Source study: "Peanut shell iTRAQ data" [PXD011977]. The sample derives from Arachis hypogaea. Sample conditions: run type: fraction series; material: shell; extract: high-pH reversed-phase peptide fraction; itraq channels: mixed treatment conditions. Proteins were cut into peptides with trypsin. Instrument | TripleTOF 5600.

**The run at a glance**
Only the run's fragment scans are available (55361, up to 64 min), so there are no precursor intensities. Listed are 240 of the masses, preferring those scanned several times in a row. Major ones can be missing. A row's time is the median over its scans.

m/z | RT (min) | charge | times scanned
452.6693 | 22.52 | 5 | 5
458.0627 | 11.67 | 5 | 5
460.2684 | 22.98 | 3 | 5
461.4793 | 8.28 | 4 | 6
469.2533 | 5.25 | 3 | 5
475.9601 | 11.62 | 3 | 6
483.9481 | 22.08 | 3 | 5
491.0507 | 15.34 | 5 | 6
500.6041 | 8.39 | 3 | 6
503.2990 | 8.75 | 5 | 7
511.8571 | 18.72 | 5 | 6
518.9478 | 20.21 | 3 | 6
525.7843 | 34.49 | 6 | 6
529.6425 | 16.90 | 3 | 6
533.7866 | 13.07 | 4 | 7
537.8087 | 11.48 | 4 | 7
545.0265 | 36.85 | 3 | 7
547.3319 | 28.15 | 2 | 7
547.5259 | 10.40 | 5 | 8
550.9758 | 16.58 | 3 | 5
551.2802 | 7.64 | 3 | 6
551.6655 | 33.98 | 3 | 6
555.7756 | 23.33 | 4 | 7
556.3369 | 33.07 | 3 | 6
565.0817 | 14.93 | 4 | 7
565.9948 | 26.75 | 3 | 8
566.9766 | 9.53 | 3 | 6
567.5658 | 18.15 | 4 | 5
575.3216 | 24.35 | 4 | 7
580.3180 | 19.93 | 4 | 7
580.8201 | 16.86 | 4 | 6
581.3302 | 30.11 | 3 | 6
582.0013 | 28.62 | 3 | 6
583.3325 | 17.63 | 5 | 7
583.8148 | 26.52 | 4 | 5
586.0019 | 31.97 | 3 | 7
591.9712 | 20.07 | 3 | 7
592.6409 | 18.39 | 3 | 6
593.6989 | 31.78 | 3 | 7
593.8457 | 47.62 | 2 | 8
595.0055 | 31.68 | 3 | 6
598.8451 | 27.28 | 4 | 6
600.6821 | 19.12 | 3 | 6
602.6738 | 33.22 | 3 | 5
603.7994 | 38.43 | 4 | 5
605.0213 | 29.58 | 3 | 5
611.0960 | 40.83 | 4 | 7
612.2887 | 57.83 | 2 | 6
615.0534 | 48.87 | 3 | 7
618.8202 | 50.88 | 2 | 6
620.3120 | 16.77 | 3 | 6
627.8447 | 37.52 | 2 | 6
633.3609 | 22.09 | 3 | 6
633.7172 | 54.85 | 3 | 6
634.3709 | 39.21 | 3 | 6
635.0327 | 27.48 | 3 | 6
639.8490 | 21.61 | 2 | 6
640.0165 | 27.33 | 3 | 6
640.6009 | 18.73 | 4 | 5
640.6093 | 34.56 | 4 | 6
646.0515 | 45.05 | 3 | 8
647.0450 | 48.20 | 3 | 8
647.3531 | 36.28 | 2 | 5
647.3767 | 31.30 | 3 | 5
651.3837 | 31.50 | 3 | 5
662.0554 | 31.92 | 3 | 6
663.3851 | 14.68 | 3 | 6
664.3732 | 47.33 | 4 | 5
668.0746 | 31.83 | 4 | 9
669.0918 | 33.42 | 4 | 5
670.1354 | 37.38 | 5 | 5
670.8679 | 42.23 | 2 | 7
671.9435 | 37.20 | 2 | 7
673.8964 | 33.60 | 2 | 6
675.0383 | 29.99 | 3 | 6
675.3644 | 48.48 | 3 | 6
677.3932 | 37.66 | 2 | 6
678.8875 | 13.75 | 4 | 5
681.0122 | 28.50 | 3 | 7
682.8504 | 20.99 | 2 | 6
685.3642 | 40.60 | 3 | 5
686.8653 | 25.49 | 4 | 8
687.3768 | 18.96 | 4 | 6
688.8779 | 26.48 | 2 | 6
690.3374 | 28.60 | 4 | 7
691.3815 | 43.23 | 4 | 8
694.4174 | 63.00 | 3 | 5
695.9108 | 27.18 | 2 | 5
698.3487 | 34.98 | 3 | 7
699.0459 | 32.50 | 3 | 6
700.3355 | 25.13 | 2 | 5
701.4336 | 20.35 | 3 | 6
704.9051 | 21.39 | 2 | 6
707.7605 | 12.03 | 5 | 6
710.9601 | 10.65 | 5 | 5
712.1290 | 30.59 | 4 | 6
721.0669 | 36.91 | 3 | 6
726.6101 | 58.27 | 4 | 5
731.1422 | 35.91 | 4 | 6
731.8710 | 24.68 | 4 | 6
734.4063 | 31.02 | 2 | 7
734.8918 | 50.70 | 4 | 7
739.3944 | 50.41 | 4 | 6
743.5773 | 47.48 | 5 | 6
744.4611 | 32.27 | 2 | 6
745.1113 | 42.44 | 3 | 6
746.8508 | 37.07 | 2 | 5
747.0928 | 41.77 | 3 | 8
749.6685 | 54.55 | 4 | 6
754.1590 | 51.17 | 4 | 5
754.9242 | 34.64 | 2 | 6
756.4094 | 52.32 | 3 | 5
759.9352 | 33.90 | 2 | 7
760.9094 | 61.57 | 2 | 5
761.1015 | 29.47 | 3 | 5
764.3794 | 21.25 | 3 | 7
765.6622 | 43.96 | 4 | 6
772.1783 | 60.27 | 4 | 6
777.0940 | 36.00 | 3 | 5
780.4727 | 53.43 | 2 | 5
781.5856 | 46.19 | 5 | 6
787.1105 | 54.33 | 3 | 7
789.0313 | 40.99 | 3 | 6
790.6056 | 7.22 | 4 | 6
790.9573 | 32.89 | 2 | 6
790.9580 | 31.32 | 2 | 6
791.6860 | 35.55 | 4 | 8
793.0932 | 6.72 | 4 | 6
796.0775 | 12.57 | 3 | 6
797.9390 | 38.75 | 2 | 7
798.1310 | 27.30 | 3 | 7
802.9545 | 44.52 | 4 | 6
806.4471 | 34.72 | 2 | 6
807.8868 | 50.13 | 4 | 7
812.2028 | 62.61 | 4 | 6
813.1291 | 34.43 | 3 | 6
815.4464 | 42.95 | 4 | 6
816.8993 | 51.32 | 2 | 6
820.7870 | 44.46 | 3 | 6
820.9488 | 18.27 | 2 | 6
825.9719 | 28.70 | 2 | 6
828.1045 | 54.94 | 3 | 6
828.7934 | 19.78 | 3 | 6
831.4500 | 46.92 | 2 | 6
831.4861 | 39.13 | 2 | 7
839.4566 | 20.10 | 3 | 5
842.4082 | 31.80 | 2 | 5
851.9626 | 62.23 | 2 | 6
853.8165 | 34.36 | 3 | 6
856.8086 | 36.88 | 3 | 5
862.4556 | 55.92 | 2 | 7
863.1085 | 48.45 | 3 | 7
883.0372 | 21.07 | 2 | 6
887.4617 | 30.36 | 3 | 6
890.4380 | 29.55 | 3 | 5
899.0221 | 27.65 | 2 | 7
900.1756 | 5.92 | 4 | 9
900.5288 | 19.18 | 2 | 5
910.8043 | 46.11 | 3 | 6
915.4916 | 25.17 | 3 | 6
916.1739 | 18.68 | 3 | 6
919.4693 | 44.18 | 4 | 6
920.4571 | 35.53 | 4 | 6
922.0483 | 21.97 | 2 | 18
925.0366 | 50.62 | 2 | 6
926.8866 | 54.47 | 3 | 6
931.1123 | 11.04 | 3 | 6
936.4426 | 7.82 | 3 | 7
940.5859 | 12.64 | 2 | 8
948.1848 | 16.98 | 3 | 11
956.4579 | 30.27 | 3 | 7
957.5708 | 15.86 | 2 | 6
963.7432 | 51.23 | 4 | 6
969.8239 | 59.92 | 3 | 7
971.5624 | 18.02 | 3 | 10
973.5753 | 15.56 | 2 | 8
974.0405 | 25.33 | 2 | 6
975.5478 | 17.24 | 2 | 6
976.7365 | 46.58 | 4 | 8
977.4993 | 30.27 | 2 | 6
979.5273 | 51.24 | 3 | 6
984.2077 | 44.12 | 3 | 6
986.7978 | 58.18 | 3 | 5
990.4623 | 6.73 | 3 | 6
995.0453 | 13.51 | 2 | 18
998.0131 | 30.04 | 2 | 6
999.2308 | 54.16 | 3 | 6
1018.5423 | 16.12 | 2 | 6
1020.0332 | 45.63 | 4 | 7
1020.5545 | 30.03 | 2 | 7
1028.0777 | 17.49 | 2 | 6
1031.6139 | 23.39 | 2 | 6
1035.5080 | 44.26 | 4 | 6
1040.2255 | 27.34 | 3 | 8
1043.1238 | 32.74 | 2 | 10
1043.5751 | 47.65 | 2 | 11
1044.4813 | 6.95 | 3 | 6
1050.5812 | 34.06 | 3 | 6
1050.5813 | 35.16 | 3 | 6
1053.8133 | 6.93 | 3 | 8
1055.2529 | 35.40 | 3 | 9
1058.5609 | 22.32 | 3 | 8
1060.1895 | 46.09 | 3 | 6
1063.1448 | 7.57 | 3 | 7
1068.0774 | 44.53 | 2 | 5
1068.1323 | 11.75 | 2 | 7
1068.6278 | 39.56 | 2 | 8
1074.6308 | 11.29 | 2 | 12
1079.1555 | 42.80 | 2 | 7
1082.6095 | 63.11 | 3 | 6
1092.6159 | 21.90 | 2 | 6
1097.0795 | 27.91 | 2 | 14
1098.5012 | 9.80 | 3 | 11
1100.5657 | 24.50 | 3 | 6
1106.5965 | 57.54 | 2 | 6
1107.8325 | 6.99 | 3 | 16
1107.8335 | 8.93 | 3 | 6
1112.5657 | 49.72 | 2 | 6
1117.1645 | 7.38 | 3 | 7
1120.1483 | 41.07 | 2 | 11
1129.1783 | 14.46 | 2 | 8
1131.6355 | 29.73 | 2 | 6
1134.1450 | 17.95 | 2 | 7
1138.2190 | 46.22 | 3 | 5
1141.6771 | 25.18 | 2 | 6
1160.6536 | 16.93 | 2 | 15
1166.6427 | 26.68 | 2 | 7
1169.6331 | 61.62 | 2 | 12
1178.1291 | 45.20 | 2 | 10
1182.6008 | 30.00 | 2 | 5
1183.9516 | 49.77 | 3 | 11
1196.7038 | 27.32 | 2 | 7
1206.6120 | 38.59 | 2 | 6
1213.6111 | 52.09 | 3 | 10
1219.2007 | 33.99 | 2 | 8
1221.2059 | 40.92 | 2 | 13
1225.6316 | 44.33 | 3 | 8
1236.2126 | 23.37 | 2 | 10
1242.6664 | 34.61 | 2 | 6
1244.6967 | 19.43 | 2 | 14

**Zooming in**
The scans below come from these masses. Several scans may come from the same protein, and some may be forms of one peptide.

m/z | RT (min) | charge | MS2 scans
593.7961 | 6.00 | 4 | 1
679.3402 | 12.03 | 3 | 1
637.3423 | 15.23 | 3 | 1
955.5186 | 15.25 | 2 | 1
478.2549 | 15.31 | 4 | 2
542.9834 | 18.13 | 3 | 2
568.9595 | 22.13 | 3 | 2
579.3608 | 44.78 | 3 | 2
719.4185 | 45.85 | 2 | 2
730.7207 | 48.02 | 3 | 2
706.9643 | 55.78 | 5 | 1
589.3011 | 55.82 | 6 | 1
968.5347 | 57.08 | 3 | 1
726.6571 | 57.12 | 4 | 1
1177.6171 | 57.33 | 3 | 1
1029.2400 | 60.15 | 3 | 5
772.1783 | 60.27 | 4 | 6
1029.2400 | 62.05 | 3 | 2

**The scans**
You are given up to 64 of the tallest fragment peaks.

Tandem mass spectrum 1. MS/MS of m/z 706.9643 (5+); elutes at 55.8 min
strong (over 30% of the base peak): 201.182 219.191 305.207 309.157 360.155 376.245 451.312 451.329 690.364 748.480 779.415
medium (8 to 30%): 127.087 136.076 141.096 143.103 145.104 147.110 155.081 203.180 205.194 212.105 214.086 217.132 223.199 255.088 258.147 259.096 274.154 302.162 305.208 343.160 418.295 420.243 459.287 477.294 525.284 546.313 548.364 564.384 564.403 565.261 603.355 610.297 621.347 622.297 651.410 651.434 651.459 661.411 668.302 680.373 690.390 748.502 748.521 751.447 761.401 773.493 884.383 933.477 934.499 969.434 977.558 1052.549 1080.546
Peptide: (itraq8)-ATSGSAPGFPPNPFDFSAMSGLLNDPSIK(itraq8)
Match probability: 0.90
Other possibilities: none
Ions assigned: {"451.31": "y1", "564.40": "y2", "651.43": "y3", "748.48": "y4", "977.56": "y6", "376.25": "b1", "477.29": "b2", "621.35": "b4", "779.42": "b6", "933.48": "b8", "1080.55": "b9", "459.29": "b2-H2O", "546.31": "b3-H2O", "690.36": "b5-H2O", "761.40": "b6-H2O", "343.16": "int(LND)", "360.16": "int(PFD)", "610.30": "int(PGFPPN)", "668.30": "int(PPNPFD)", "305.21": "whole tag"}

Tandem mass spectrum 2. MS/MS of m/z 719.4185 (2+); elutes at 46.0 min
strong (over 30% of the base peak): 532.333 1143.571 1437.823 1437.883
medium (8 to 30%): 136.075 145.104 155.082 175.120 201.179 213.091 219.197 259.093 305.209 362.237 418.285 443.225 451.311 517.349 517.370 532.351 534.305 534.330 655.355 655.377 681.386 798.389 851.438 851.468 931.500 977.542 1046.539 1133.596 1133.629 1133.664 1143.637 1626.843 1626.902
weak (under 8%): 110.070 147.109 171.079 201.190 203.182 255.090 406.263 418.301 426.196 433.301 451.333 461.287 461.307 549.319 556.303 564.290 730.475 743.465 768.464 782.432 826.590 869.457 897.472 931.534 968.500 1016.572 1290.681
Peptide: (itraq8)-GVAVVSALFDR
Match probability: 0.90
Other possibilities: none
Ions assigned: {"175.12": "y1", "977.54": "y9", "362.24": "b1", "461.31": "b2", "532.33": "b3", "730.48": "b5", "433.30": "a2"}
Likely also present: (itraq8)-TAGFTSFPDYLVLHMR (3+), giving y4 556.30, y5 655.38, b4 681.39, b5 782.43

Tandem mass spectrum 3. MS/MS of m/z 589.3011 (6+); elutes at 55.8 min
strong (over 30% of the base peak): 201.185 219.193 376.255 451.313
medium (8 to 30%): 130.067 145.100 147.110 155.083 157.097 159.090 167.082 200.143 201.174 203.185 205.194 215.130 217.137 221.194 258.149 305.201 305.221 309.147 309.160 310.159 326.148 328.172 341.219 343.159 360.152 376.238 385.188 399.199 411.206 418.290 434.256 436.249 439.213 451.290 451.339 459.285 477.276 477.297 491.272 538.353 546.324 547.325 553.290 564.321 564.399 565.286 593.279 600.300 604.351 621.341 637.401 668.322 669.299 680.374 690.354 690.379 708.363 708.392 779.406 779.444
The same neutral mass as scan 1, at another charge and at about the same time. Recurring here: that scan's b1, b2, b4, b6, y1 and y2.
Peptide: (itraq8)-ATSGSAPGFPPNPFDFSAMSGLLNDPSIK(itraq8)
Match probability: 0.90
Other possibilities: none
Ions assigned: {"451.31": "y1", "564.40": "y2", "376.26": "b1", "477.30": "b2", "564.32": "b3", "621.34": "b4", "708.39": "b5", "779.41": "b6", "459.29": "b2-H2O", "546.32": "b3-H2O", "690.38": "b5-H2O", "343.16": "int(LND)", "360.15": "int(PFD)", "399.20": "int(PGFP)"}

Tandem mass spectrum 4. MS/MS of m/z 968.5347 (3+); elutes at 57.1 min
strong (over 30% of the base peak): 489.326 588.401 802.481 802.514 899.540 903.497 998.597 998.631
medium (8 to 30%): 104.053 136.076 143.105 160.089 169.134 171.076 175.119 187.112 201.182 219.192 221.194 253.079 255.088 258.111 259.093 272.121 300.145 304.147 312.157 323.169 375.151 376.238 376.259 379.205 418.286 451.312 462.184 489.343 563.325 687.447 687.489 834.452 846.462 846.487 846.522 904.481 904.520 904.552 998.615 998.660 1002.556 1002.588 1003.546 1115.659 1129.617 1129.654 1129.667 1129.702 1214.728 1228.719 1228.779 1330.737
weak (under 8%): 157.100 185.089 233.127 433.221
Peptide: (itraq8)-AIVVDPVMVSTSADVLVGPSVLAGFR
Match probability: 0.99
Other possibilities: none
Ions assigned: {"175.12": "y1", "379.21": "y3", "563.33": "y5", "846.49": "y8", "903.50": "y9", "1002.59": "y10", "1115.66": "y11", "1214.73": "y12", "489.33": "b2", "588.40": "b3", "899.54": "b6", "998.62": "b7", "1129.65": "b8", "1228.72": "b9", "433.22": "y4-NH3", "312.16": "int(VDP)", "375.15": "int(TSAD)", "104.05": "M immonium"}

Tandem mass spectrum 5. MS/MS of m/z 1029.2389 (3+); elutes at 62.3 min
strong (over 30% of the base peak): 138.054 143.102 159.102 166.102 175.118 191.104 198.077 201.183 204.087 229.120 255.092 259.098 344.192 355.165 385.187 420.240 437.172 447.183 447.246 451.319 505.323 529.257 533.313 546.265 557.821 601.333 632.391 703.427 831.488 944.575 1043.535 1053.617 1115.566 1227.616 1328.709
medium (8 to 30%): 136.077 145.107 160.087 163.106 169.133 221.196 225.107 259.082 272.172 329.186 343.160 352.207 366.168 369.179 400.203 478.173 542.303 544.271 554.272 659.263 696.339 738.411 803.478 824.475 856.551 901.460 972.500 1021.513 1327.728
Peptide: (itraq8)-DIVAQITSASIAGDIVLAAAYSHELPR
Match probability: 0.90
Other possibilities: none
Ions assigned: {"175.12": "y1", "272.17": "y2", "901.46": "y7", "972.50": "y8", "1043.54": "y9", "420.24": "b1", "533.31": "b2", "632.39": "b3", "703.43": "b4", "831.49": "b5", "944.58": "b6", "505.32": "a2", "136.08": "Y immonium"}

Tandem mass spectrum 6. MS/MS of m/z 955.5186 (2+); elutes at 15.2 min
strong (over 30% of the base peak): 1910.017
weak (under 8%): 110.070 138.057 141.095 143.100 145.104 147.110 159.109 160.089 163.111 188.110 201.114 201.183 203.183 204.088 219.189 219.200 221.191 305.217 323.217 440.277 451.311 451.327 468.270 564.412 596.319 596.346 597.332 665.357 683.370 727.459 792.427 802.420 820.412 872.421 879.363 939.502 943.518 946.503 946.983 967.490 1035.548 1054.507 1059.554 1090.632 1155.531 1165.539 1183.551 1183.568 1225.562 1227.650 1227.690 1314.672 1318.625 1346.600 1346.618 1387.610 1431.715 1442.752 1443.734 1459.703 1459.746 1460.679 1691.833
Peptide: (itraq8)-YQSHFSEYIK(itraq8)
Match probability: 0.99
Other possibilities: none
Ions assigned: {"451.31": "y1", "564.41": "y2", "727.46": "y3", "943.52": "y5", "1227.65": "y7", "1314.67": "y8", "1442.75": "y9", "468.27": "b1", "596.35": "b2", "683.37": "b3", "820.41": "b4", "967.49": "b5", "1054.51": "b6", "1183.57": "b7", "1346.62": "b8", "1459.70": "b9", "665.36": "b3-H2O", "802.42": "b4-H2O", "1165.54": "b7-H2O", "440.28": "a1", "792.43": "a4", "1318.63": "a8", "1431.72": "a9", "946.50": "p-H2O²⁺", "946.98": "p-NH3²⁺", "1910.02": "p", "110.07": "H immonium"}

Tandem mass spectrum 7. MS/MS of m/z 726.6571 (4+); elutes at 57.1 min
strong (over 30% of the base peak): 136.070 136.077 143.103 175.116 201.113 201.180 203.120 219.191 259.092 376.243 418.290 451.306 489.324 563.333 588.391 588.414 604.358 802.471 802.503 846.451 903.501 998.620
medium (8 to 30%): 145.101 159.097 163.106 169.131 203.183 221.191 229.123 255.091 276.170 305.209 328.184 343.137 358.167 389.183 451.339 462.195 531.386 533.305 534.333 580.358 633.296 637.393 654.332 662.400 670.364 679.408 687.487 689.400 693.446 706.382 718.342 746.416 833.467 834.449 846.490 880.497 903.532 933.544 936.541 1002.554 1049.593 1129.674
Same neutral mass as scan 4, at another charge and at about the same time. The peaks in common include scan 4's b2, b3, b7, b8, y1, y5, y8 and y9.
Peptide: (itraq8)-AIVVDPVMVSTSADVLVGPSVLAGFR
Match probability: 0.90
Other possibilities: none
Ions assigned: {"175.12": "y1", "563.33": "y5", "662.40": "y6", "846.49": "y8", "903.50": "y9", "1002.55": "y10", "376.24": "b1", "489.32": "b2", "588.39": "b3", "802.50": "b5", "998.62": "b7", "1129.67": "b8", "328.18": "int(DVL)"}

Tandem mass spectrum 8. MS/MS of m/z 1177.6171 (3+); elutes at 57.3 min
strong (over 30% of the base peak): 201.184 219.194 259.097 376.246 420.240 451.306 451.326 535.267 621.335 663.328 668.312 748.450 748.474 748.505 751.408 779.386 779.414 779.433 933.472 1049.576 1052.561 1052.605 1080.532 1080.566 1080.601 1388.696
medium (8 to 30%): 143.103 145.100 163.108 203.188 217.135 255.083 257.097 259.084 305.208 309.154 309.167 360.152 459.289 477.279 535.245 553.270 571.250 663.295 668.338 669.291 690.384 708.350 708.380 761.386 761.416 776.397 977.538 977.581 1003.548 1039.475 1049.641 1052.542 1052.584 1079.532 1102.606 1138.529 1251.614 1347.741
Same neutral mass as scan 1, at another charge, but 2 min later. Recurring here: scan 1's b1, b4, b6, b8, b9, y4 and y6.
Peptide: (itraq8)-ATSGSAPGFPPNPFDFSAMSGLLNDPSIK(itraq8)
Match probability: 0.90
Other possibilities: none
Ions assigned: {"451.33": "y1", "748.47": "y4", "977.54": "y6", "1347.74": "y10", "376.25": "b1", "621.34": "b4", "708.38": "b5", "779.41": "b6", "933.47": "b8", "1080.57": "b9", "1388.70": "b12", "459.29": "b2-H2O", "690.38": "b5-H2O", "761.42": "b6-H2O", "1052.56": "a9", "309.15": "int(PPN)", "360.15": "int(PFD)", "553.27": "int(PPNPF)", "305.21": "whole tag"}

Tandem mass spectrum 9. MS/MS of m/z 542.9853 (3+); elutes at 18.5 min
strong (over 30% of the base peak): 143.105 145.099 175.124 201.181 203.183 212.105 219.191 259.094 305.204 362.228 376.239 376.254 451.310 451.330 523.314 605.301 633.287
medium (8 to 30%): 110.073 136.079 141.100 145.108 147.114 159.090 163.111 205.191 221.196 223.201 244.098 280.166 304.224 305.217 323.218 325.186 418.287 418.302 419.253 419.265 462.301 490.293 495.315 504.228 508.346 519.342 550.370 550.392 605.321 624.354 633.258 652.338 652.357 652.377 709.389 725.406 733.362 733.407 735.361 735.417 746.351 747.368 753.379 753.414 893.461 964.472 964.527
Peptide: (itraq8)-AFETPNLVK(itraq8)
Match probability: 0.98
Other possibilities: none
Ions assigned: {"451.31": "y1", "550.39": "y2", "376.25": "b1", "523.31": "b2", "652.36": "b3", "753.41": "b4", "495.32": "a2", "624.35": "a3"}

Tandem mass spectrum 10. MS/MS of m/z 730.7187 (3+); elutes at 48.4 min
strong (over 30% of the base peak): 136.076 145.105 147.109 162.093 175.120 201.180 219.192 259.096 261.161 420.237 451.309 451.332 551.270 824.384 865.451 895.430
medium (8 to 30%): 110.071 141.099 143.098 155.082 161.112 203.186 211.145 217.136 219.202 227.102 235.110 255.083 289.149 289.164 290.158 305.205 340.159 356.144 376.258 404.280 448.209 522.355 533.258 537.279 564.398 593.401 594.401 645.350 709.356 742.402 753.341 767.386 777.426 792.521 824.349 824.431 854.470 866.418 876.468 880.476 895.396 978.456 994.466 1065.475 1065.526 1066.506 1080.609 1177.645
Peptide: (itraq8)-DM(ox)EGAAVAYVADLLK(itraq8)
Match probability: 0.99
Other possibilities: none
Ions assigned: {"564.40": "y2", "792.52": "y4", "420.24": "b1", "753.34": "b4", "824.38": "b5", "895.43": "b6", "994.47": "b7", "1065.53": "b8", "136.08": "Y immonium"}

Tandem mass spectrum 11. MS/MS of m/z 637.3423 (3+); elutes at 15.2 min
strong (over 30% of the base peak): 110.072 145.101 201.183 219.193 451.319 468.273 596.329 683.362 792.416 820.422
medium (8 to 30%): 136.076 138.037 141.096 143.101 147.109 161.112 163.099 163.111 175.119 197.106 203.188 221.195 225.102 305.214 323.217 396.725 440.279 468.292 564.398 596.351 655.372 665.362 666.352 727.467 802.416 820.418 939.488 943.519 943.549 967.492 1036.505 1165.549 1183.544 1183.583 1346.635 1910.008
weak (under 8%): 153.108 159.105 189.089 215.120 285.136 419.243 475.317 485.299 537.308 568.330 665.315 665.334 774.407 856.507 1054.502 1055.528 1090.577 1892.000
The same neutral mass as scan 6, in a different charge state and at about the same time. The peaks in common include that scan's b3, b4, b5, b7, b8, y1, y2 and y3.
Peptide: (itraq8)-YQSHFSEYIK(itraq8)
Match probability: 0.99
Other possibilities: none
Ions assigned: {"451.32": "y1", "564.40": "y2", "727.47": "y3", "856.51": "y4", "943.55": "y5", "468.27": "b1", "596.33": "b2", "683.36": "b3", "820.42": "b4", "967.49": "b5", "1183.58": "b7", "1346.64": "b8", "665.36": "b3-H2O", "666.35": "b3-NH3", "802.42": "b4-H2O", "1036.51": "b6-H2O", "1165.55": "b7-H2O", "665.32": "b8-NH3²⁺", "440.28": "a1", "568.33": "a2", "655.37": "a3", "285.14": "int(HF)", "110.07": "H immonium", "136.08": "Y immonium", "305.21": "whole tag"}

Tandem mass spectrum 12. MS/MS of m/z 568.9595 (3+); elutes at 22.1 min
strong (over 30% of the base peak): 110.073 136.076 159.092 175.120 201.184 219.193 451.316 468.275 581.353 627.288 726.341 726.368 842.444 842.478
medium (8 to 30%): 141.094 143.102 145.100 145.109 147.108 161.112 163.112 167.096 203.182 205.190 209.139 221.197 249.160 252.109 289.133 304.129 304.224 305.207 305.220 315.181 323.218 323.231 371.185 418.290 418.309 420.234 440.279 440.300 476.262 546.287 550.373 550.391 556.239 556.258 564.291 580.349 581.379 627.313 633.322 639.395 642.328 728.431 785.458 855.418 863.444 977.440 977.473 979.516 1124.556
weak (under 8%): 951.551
Peptide: (itraq8)-YIFGGHVASYMR
Match probability: 0.99
Other possibilities: none
Ions assigned: {"175.12": "y1", "556.26": "y4", "627.29": "y5", "726.37": "y6", "977.47": "y9", "1124.56": "y10", "468.28": "b1", "581.35": "b2", "728.43": "b3", "785.46": "b4", "842.48": "b5", "979.52": "b6", "289.13": "y2-NH3", "440.28": "a1", "252.11": "int(GGH)", "110.07": "H immonium", "136.08": "Y immonium"}

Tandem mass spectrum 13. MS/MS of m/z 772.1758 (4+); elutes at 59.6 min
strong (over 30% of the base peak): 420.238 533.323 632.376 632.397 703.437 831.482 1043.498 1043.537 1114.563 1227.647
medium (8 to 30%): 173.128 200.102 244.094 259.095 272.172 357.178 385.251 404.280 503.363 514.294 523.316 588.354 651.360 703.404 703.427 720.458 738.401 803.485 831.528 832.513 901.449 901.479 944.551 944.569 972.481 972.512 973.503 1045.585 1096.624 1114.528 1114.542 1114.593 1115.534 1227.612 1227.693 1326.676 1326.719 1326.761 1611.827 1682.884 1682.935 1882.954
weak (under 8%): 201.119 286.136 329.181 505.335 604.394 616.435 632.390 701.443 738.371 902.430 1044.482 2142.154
Same neutral mass as scan 5, at another charge, but 3 min earlier. The peaks in common include scan 5's b3, b4, b5, b6, y2, y7, y8 and y9.
Peptide: (itraq8)-DIVAQITSASIAGDIVLAAAYSHELPR
Match probability: 0.99
Other possibilities: none
Ions assigned: {"272.17": "y2", "385.25": "y3", "514.29": "y4", "651.36": "y5", "738.40": "y6", "901.45": "y7", "972.48": "y8", "1043.54": "y9", "1114.56": "y10", "1227.65": "y11", "1326.72": "y12", "1611.83": "y15", "1682.88": "y16", "2142.15": "y21", "420.24": "b1", "533.32": "b2", "632.39": "b3", "703.43": "b4", "831.48": "b5", "944.57": "b6", "505.34": "a2", "604.39": "a3", "200.10": "int(AQ)", "244.09": "int(AGD)", "329.18": "int(SIAG)", "357.18": "int(IAGD)"}

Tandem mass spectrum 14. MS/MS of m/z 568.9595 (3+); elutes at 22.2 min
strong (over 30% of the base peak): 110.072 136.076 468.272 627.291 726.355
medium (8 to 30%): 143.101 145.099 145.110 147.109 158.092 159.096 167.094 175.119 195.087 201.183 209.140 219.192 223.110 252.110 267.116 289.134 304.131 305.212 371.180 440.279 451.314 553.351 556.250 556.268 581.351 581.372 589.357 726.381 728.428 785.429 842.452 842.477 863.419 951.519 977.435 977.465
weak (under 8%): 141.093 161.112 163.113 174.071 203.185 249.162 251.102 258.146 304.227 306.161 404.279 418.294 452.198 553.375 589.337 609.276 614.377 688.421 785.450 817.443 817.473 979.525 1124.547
Same precursor as scan 12 and at about the same time. The peaks in common include that scan's b5, b6, y1, y4, y5, y6, y9 and y10.
Peptide: (itraq8)-YIFGGHVASYMR
Match probability: 0.99
Other possibilities: none
Ions assigned: {"175.12": "y1", "306.16": "y2", "556.25": "y4", "627.29": "y5", "726.36": "y6", "863.42": "y7", "977.47": "y9", "1124.55": "y10", "468.27": "b1", "581.35": "b2", "728.43": "b3", "785.45": "b4", "842.48": "b5", "979.53": "b6", "158.09": "y1-NH3", "289.13": "y2-NH3", "452.20": "y3-NH3", "609.28": "y5-H2O", "440.28": "a1", "553.38": "a2", "167.09": "int(GH-CO)", "195.09": "int(GH)", "223.11": "int(SY-CO)", "251.10": "int(SY)", "252.11": "int(GGH)", "258.15": "int(VAS)", "110.07": "H immonium", "136.08": "Y immonium", "305.21": "whole tag"}

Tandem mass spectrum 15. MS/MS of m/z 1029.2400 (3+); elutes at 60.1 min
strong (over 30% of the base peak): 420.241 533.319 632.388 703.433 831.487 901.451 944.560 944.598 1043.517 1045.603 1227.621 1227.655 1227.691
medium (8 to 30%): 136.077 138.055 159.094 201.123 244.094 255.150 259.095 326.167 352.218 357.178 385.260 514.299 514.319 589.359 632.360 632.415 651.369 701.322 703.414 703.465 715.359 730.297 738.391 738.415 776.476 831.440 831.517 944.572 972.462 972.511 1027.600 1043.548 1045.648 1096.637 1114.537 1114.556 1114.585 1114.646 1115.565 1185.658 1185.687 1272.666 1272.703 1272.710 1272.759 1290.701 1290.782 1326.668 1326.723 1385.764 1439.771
The same precursor as scan 5, but 2 min earlier. Recurring here: that scan's b1, b2, b3, b4, b5, b6, y7 and y9.
Peptide: (itraq8)-DIVAQITSASIAGDIVLAAAYSHELPR
Match probability: 0.99
Other possibilities: none
Ions assigned: {"385.26": "y3", "514.30": "y4", "651.37": "y5", "738.39": "y6", "901.45": "y7", "1043.52": "y9", "1114.56": "y10", "1227.66": "y11", "1326.72": "y12", "420.24": "b1", "533.32": "b2", "632.39": "b3", "703.43": "b4", "831.49": "b5", "944.57": "b6", "1045.60": "b7", "1290.70": "b10", "255.15": "y2-NH3", "1027.60": "b7-H2O", "1114.65": "b8-H2O", "1185.69": "b9-H2O", "1272.71": "b10-H2O", "201.12": "int(SI)", "244.09": "int(AGD)", "357.18": "int(IAGD)", "136.08": "Y immonium"}

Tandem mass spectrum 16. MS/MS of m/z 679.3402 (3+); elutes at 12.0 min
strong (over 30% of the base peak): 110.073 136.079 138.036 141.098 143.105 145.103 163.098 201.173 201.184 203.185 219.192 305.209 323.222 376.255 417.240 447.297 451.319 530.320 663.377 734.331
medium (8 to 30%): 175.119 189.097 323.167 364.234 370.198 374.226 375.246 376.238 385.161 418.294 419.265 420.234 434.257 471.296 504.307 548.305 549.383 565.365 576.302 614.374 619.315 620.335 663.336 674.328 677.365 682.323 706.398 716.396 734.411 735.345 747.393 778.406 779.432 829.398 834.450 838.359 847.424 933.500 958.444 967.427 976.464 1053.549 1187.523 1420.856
Peptide: (itraq8)-AATN(deam)AQAQQLDSDREL
Match probability: 0.85
Other possibilities: none
Ions assigned: {"417.24": "y3", "619.32": "y5", "734.33": "y6", "847.42": "y7", "376.26": "b1", "447.30": "b2", "663.38": "b4", "734.41": "b5", "933.50": "b7", "829.40": "y7-H2O", "958.44": "y8-NH3", "530.32": "b3-H2O", "716.40": "b5-H2O"}

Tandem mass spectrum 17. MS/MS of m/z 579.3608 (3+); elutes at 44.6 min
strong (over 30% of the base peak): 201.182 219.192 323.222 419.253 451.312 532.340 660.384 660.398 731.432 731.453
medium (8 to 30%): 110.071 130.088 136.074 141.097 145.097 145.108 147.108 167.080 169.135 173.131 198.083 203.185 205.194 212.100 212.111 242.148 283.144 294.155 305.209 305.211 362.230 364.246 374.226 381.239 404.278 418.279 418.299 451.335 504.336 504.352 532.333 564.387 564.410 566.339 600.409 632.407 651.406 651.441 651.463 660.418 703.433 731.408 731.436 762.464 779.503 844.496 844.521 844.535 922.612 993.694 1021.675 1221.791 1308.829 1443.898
Peptide: (itraq8)-GGLQALLQSIK(itraq8)
Match probability: 0.99
Other possibilities: none
Ions assigned: {"451.31": "y1", "564.41": "y2", "651.44": "y3", "779.50": "y4", "362.23": "b1", "419.25": "b2", "532.34": "b3", "660.40": "b4", "731.44": "b5", "844.52": "b6", "762.46": "y4-NH3", "381.24": "y4-H2O²⁺", "504.35": "a3", "632.41": "a4", "305.21": "whole tag"}

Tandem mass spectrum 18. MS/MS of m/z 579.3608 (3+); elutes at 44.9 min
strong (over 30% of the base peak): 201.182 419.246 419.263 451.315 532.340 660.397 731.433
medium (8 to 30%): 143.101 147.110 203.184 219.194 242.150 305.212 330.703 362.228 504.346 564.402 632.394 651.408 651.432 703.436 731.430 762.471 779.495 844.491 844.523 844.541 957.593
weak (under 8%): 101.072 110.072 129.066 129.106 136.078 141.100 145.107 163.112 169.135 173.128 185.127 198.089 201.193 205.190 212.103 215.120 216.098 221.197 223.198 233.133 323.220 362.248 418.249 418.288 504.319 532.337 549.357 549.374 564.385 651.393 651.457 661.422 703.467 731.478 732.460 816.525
The same precursor as scan 17 and at about the same time. Shared peaks include that scan's b3, b4, b5, b6, y1, y2, y3 and y4.
Peptide: (itraq8)-GGLQALLQSIK(itraq8)
Match probability: 0.99
Other possibilities: none
Ions assigned: {"451.32": "y1", "564.40": "y2", "651.43": "y3", "779.50": "y4", "362.23": "b1", "419.26": "b2", "532.34": "b3", "660.40": "b4", "731.43": "b5", "844.52": "b6", "957.59": "b7", "762.47": "y4-NH3", "504.35": "a3", "703.44": "a5", "816.53": "a6", "185.13": "int(AL)", "198.09": "int(QS-H2O)", "216.10": "int(QS)", "242.15": "int(LQ)", "101.07": "Q immonium", "305.21": "whole tag"}

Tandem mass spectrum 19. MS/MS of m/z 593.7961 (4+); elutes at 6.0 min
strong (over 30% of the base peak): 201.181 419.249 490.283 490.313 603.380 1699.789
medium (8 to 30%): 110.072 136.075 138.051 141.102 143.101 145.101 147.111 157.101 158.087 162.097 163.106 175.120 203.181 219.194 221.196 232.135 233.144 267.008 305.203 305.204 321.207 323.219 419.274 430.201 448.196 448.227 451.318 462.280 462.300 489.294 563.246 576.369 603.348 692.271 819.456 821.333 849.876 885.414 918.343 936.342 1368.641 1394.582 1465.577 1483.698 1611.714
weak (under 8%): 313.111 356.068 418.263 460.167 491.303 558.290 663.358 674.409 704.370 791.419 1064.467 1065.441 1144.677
Peptide: (itraq8)-NALASGADK(itraq8)DEEDSEGR
Match probability: 0.99
Other possibilities: none
Ions assigned: {"175.12": "y1", "232.14": "y2", "563.25": "y5", "692.27": "y6", "821.33": "y7", "936.34": "y8", "1368.64": "y9", "1483.70": "y10", "1611.71": "y12", "849.88": "y13²⁺", "885.41": "y14²⁺", "419.25": "b1", "490.28": "b2", "603.38": "b3", "674.41": "b4", "430.20": "y4-H2O", "918.34": "y8-H2O", "460.17": "y8-NH3²⁺", "462.30": "a2", "663.36": "int(DK(itraq8)D)"}

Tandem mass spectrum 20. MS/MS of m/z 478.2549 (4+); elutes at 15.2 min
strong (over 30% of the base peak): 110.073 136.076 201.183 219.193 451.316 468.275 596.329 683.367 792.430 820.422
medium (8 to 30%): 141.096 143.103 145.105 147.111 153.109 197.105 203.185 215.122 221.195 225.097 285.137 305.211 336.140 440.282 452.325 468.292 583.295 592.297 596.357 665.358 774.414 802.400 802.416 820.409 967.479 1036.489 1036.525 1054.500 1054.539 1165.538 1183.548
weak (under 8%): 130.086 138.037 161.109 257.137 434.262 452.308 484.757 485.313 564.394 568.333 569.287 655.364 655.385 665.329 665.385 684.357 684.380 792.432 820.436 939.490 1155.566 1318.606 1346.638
The same neutral mass as scan 11, at another charge and at about the same time. The peaks in common include scan 11's b1, b2, b3, b4, b5, b8, y1 and y2.
Peptide: (itraq8)-YQSHFSEYIK(itraq8)
Match probability: 0.99
Other possibilities: none
Ions assigned: {"451.32": "y1", "564.39": "y2", "468.28": "b1", "596.33": "b2", "683.37": "b3", "820.42": "b4", "967.48": "b5", "1054.54": "b6", "1183.55": "b7", "592.30": "b7²⁺", "1346.64": "b8", "665.36": "b3-H2O", "802.42": "b4-H2O", "1036.53": "b6-H2O", "1165.54": "b7-H2O", "440.28": "a1", "568.33": "a2", "655.36": "a3", "792.43": "a4", "939.49": "a5", "1155.57": "a7", "225.10": "int(SH)", "110.07": "H immonium", "136.08": "Y immonium", "305.21": "whole tag"}

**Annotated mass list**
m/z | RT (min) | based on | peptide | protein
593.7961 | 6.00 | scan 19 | (itraq8)-NALASGADK(itraq8)DEEDSEGR | Ankyrin repeat domain-containing protein 2B (A0A6B9V2M1)
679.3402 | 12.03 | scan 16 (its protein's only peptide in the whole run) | (itraq8)-AATN(deam)AQAQQLDSDREL | Thioredoxin domain-containing protein (A0A444YKB7) (rests on one peptide)
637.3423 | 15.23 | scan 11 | (itraq8)-YQSHFSEYIK(itraq8) | Large ribosomal subunit protein uL18 C-terminal eukaryotes domain-containing protein (A0A445ACF8)
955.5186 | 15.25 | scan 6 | (itraq8)-YQSHFSEYIK(itraq8) | Large ribosomal subunit protein uL18 C-terminal eukaryotes domain-containing protein (A0A445ACF8)
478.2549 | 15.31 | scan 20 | (itraq8)-YQSHFSEYIK(itraq8) | Large ribosomal subunit protein uL18 C-terminal eukaryotes domain-containing protein (A0A445ACF8)
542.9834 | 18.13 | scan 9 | (itraq8)-AFETPNLVK(itraq8) | Nucleoside phosphorylase domain-containing protein (A0A445BSI7)
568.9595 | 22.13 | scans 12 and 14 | (itraq8)-YIFGGHVASYMR | Large ribosomal subunit protein uL18 C-terminal eukaryotes domain-containing protein (A0A445ACF8)
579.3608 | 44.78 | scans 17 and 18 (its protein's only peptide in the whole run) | (itraq8)-GGLQALLQSIK(itraq8) | PPIase cyclophilin-type domain-containing protein (A0A445A451) (rests on one peptide)
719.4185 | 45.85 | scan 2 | (itraq8)-GVAVVSALFDR | Uncharacterized protein (A0A444ZC06)
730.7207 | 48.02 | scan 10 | (itraq8)-DM(ox)EGAAVAYVADLLK(itraq8) | Nucleoside phosphorylase domain-containing protein (A0A445BSI7)
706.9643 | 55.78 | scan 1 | (itraq8)-ATSGSAPGFPPNPFDFSAMSGLLNDPSIK(itraq8) | Ankyrin repeat domain-containing protein 2B (A0A6B9V2M1)
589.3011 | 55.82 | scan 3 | (itraq8)-ATSGSAPGFPPNPFDFSAMSGLLNDPSIK(itraq8) | Ankyrin repeat domain-containing protein 2B (A0A6B9V2M1)
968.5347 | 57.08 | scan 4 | (itraq8)-AIVVDPVMVSTSADVLVGPSVLAGFR | Uncharacterized protein (A0A444ZC06)
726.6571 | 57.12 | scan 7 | (itraq8)-AIVVDPVMVSTSADVLVGPSVLAGFR | Uncharacterized protein (A0A444ZC06)
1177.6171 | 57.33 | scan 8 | (itraq8)-ATSGSAPGFPPNPFDFSAMSGLLNDPSIK(itraq8) | Ankyrin repeat domain-containing protein 2B (A0A6B9V2M1)
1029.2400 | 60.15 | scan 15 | (itraq8)-DIVAQITSASIAGDIVLAAAYSHELPR | Large ribosomal subunit protein uL18 C-terminal eukaryotes domain-containing protein (A0A445ACF8)
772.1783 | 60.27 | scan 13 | (itraq8)-DIVAQITSASIAGDIVLAAAYSHELPR | Large ribosomal subunit protein uL18 C-terminal eukaryotes domain-containing protein (A0A445ACF8)
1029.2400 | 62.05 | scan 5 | (itraq8)-DIVAQITSASIAGDIVLAAAYSHELPR | Large ribosomal subunit protein uL18 C-terminal eukaryotes domain-containing protein (A0A445ACF8)

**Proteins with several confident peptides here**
- Scans 1, 3, 8 and 19: 2 peptides of Ankyrin repeat domain-containing protein 2B (DS421_19g635340, A0A6B9V2M1). These scans cover residues 73-101 and 274-290 of its 380 residues.
- Scans 2, 4 and 7: 2 peptides of Uncharacterized protein (Ahy_B04g069239, A0A444ZC06). These scans cover residues 165-190 and 530-540 of its 562 residues.
- Scans 5, 6, 11, 12, 13, 14, 15 and 20: 3 peptides of Large ribosomal subunit protein uL18 C-terminal eukaryotes domain-containing protein (Ahy_B02g057460, A0A445ACF8). These scans cover residues 59-85, 197-208 and 218-227 of its 302 residues.
- Scans 9 and 10: 2 peptides of Nucleoside phosphorylase domain-containing protein (Ahy_A08g038018, A0A445BSI7). These scans cover residues 155-163 and 197-211 of its 264 residues.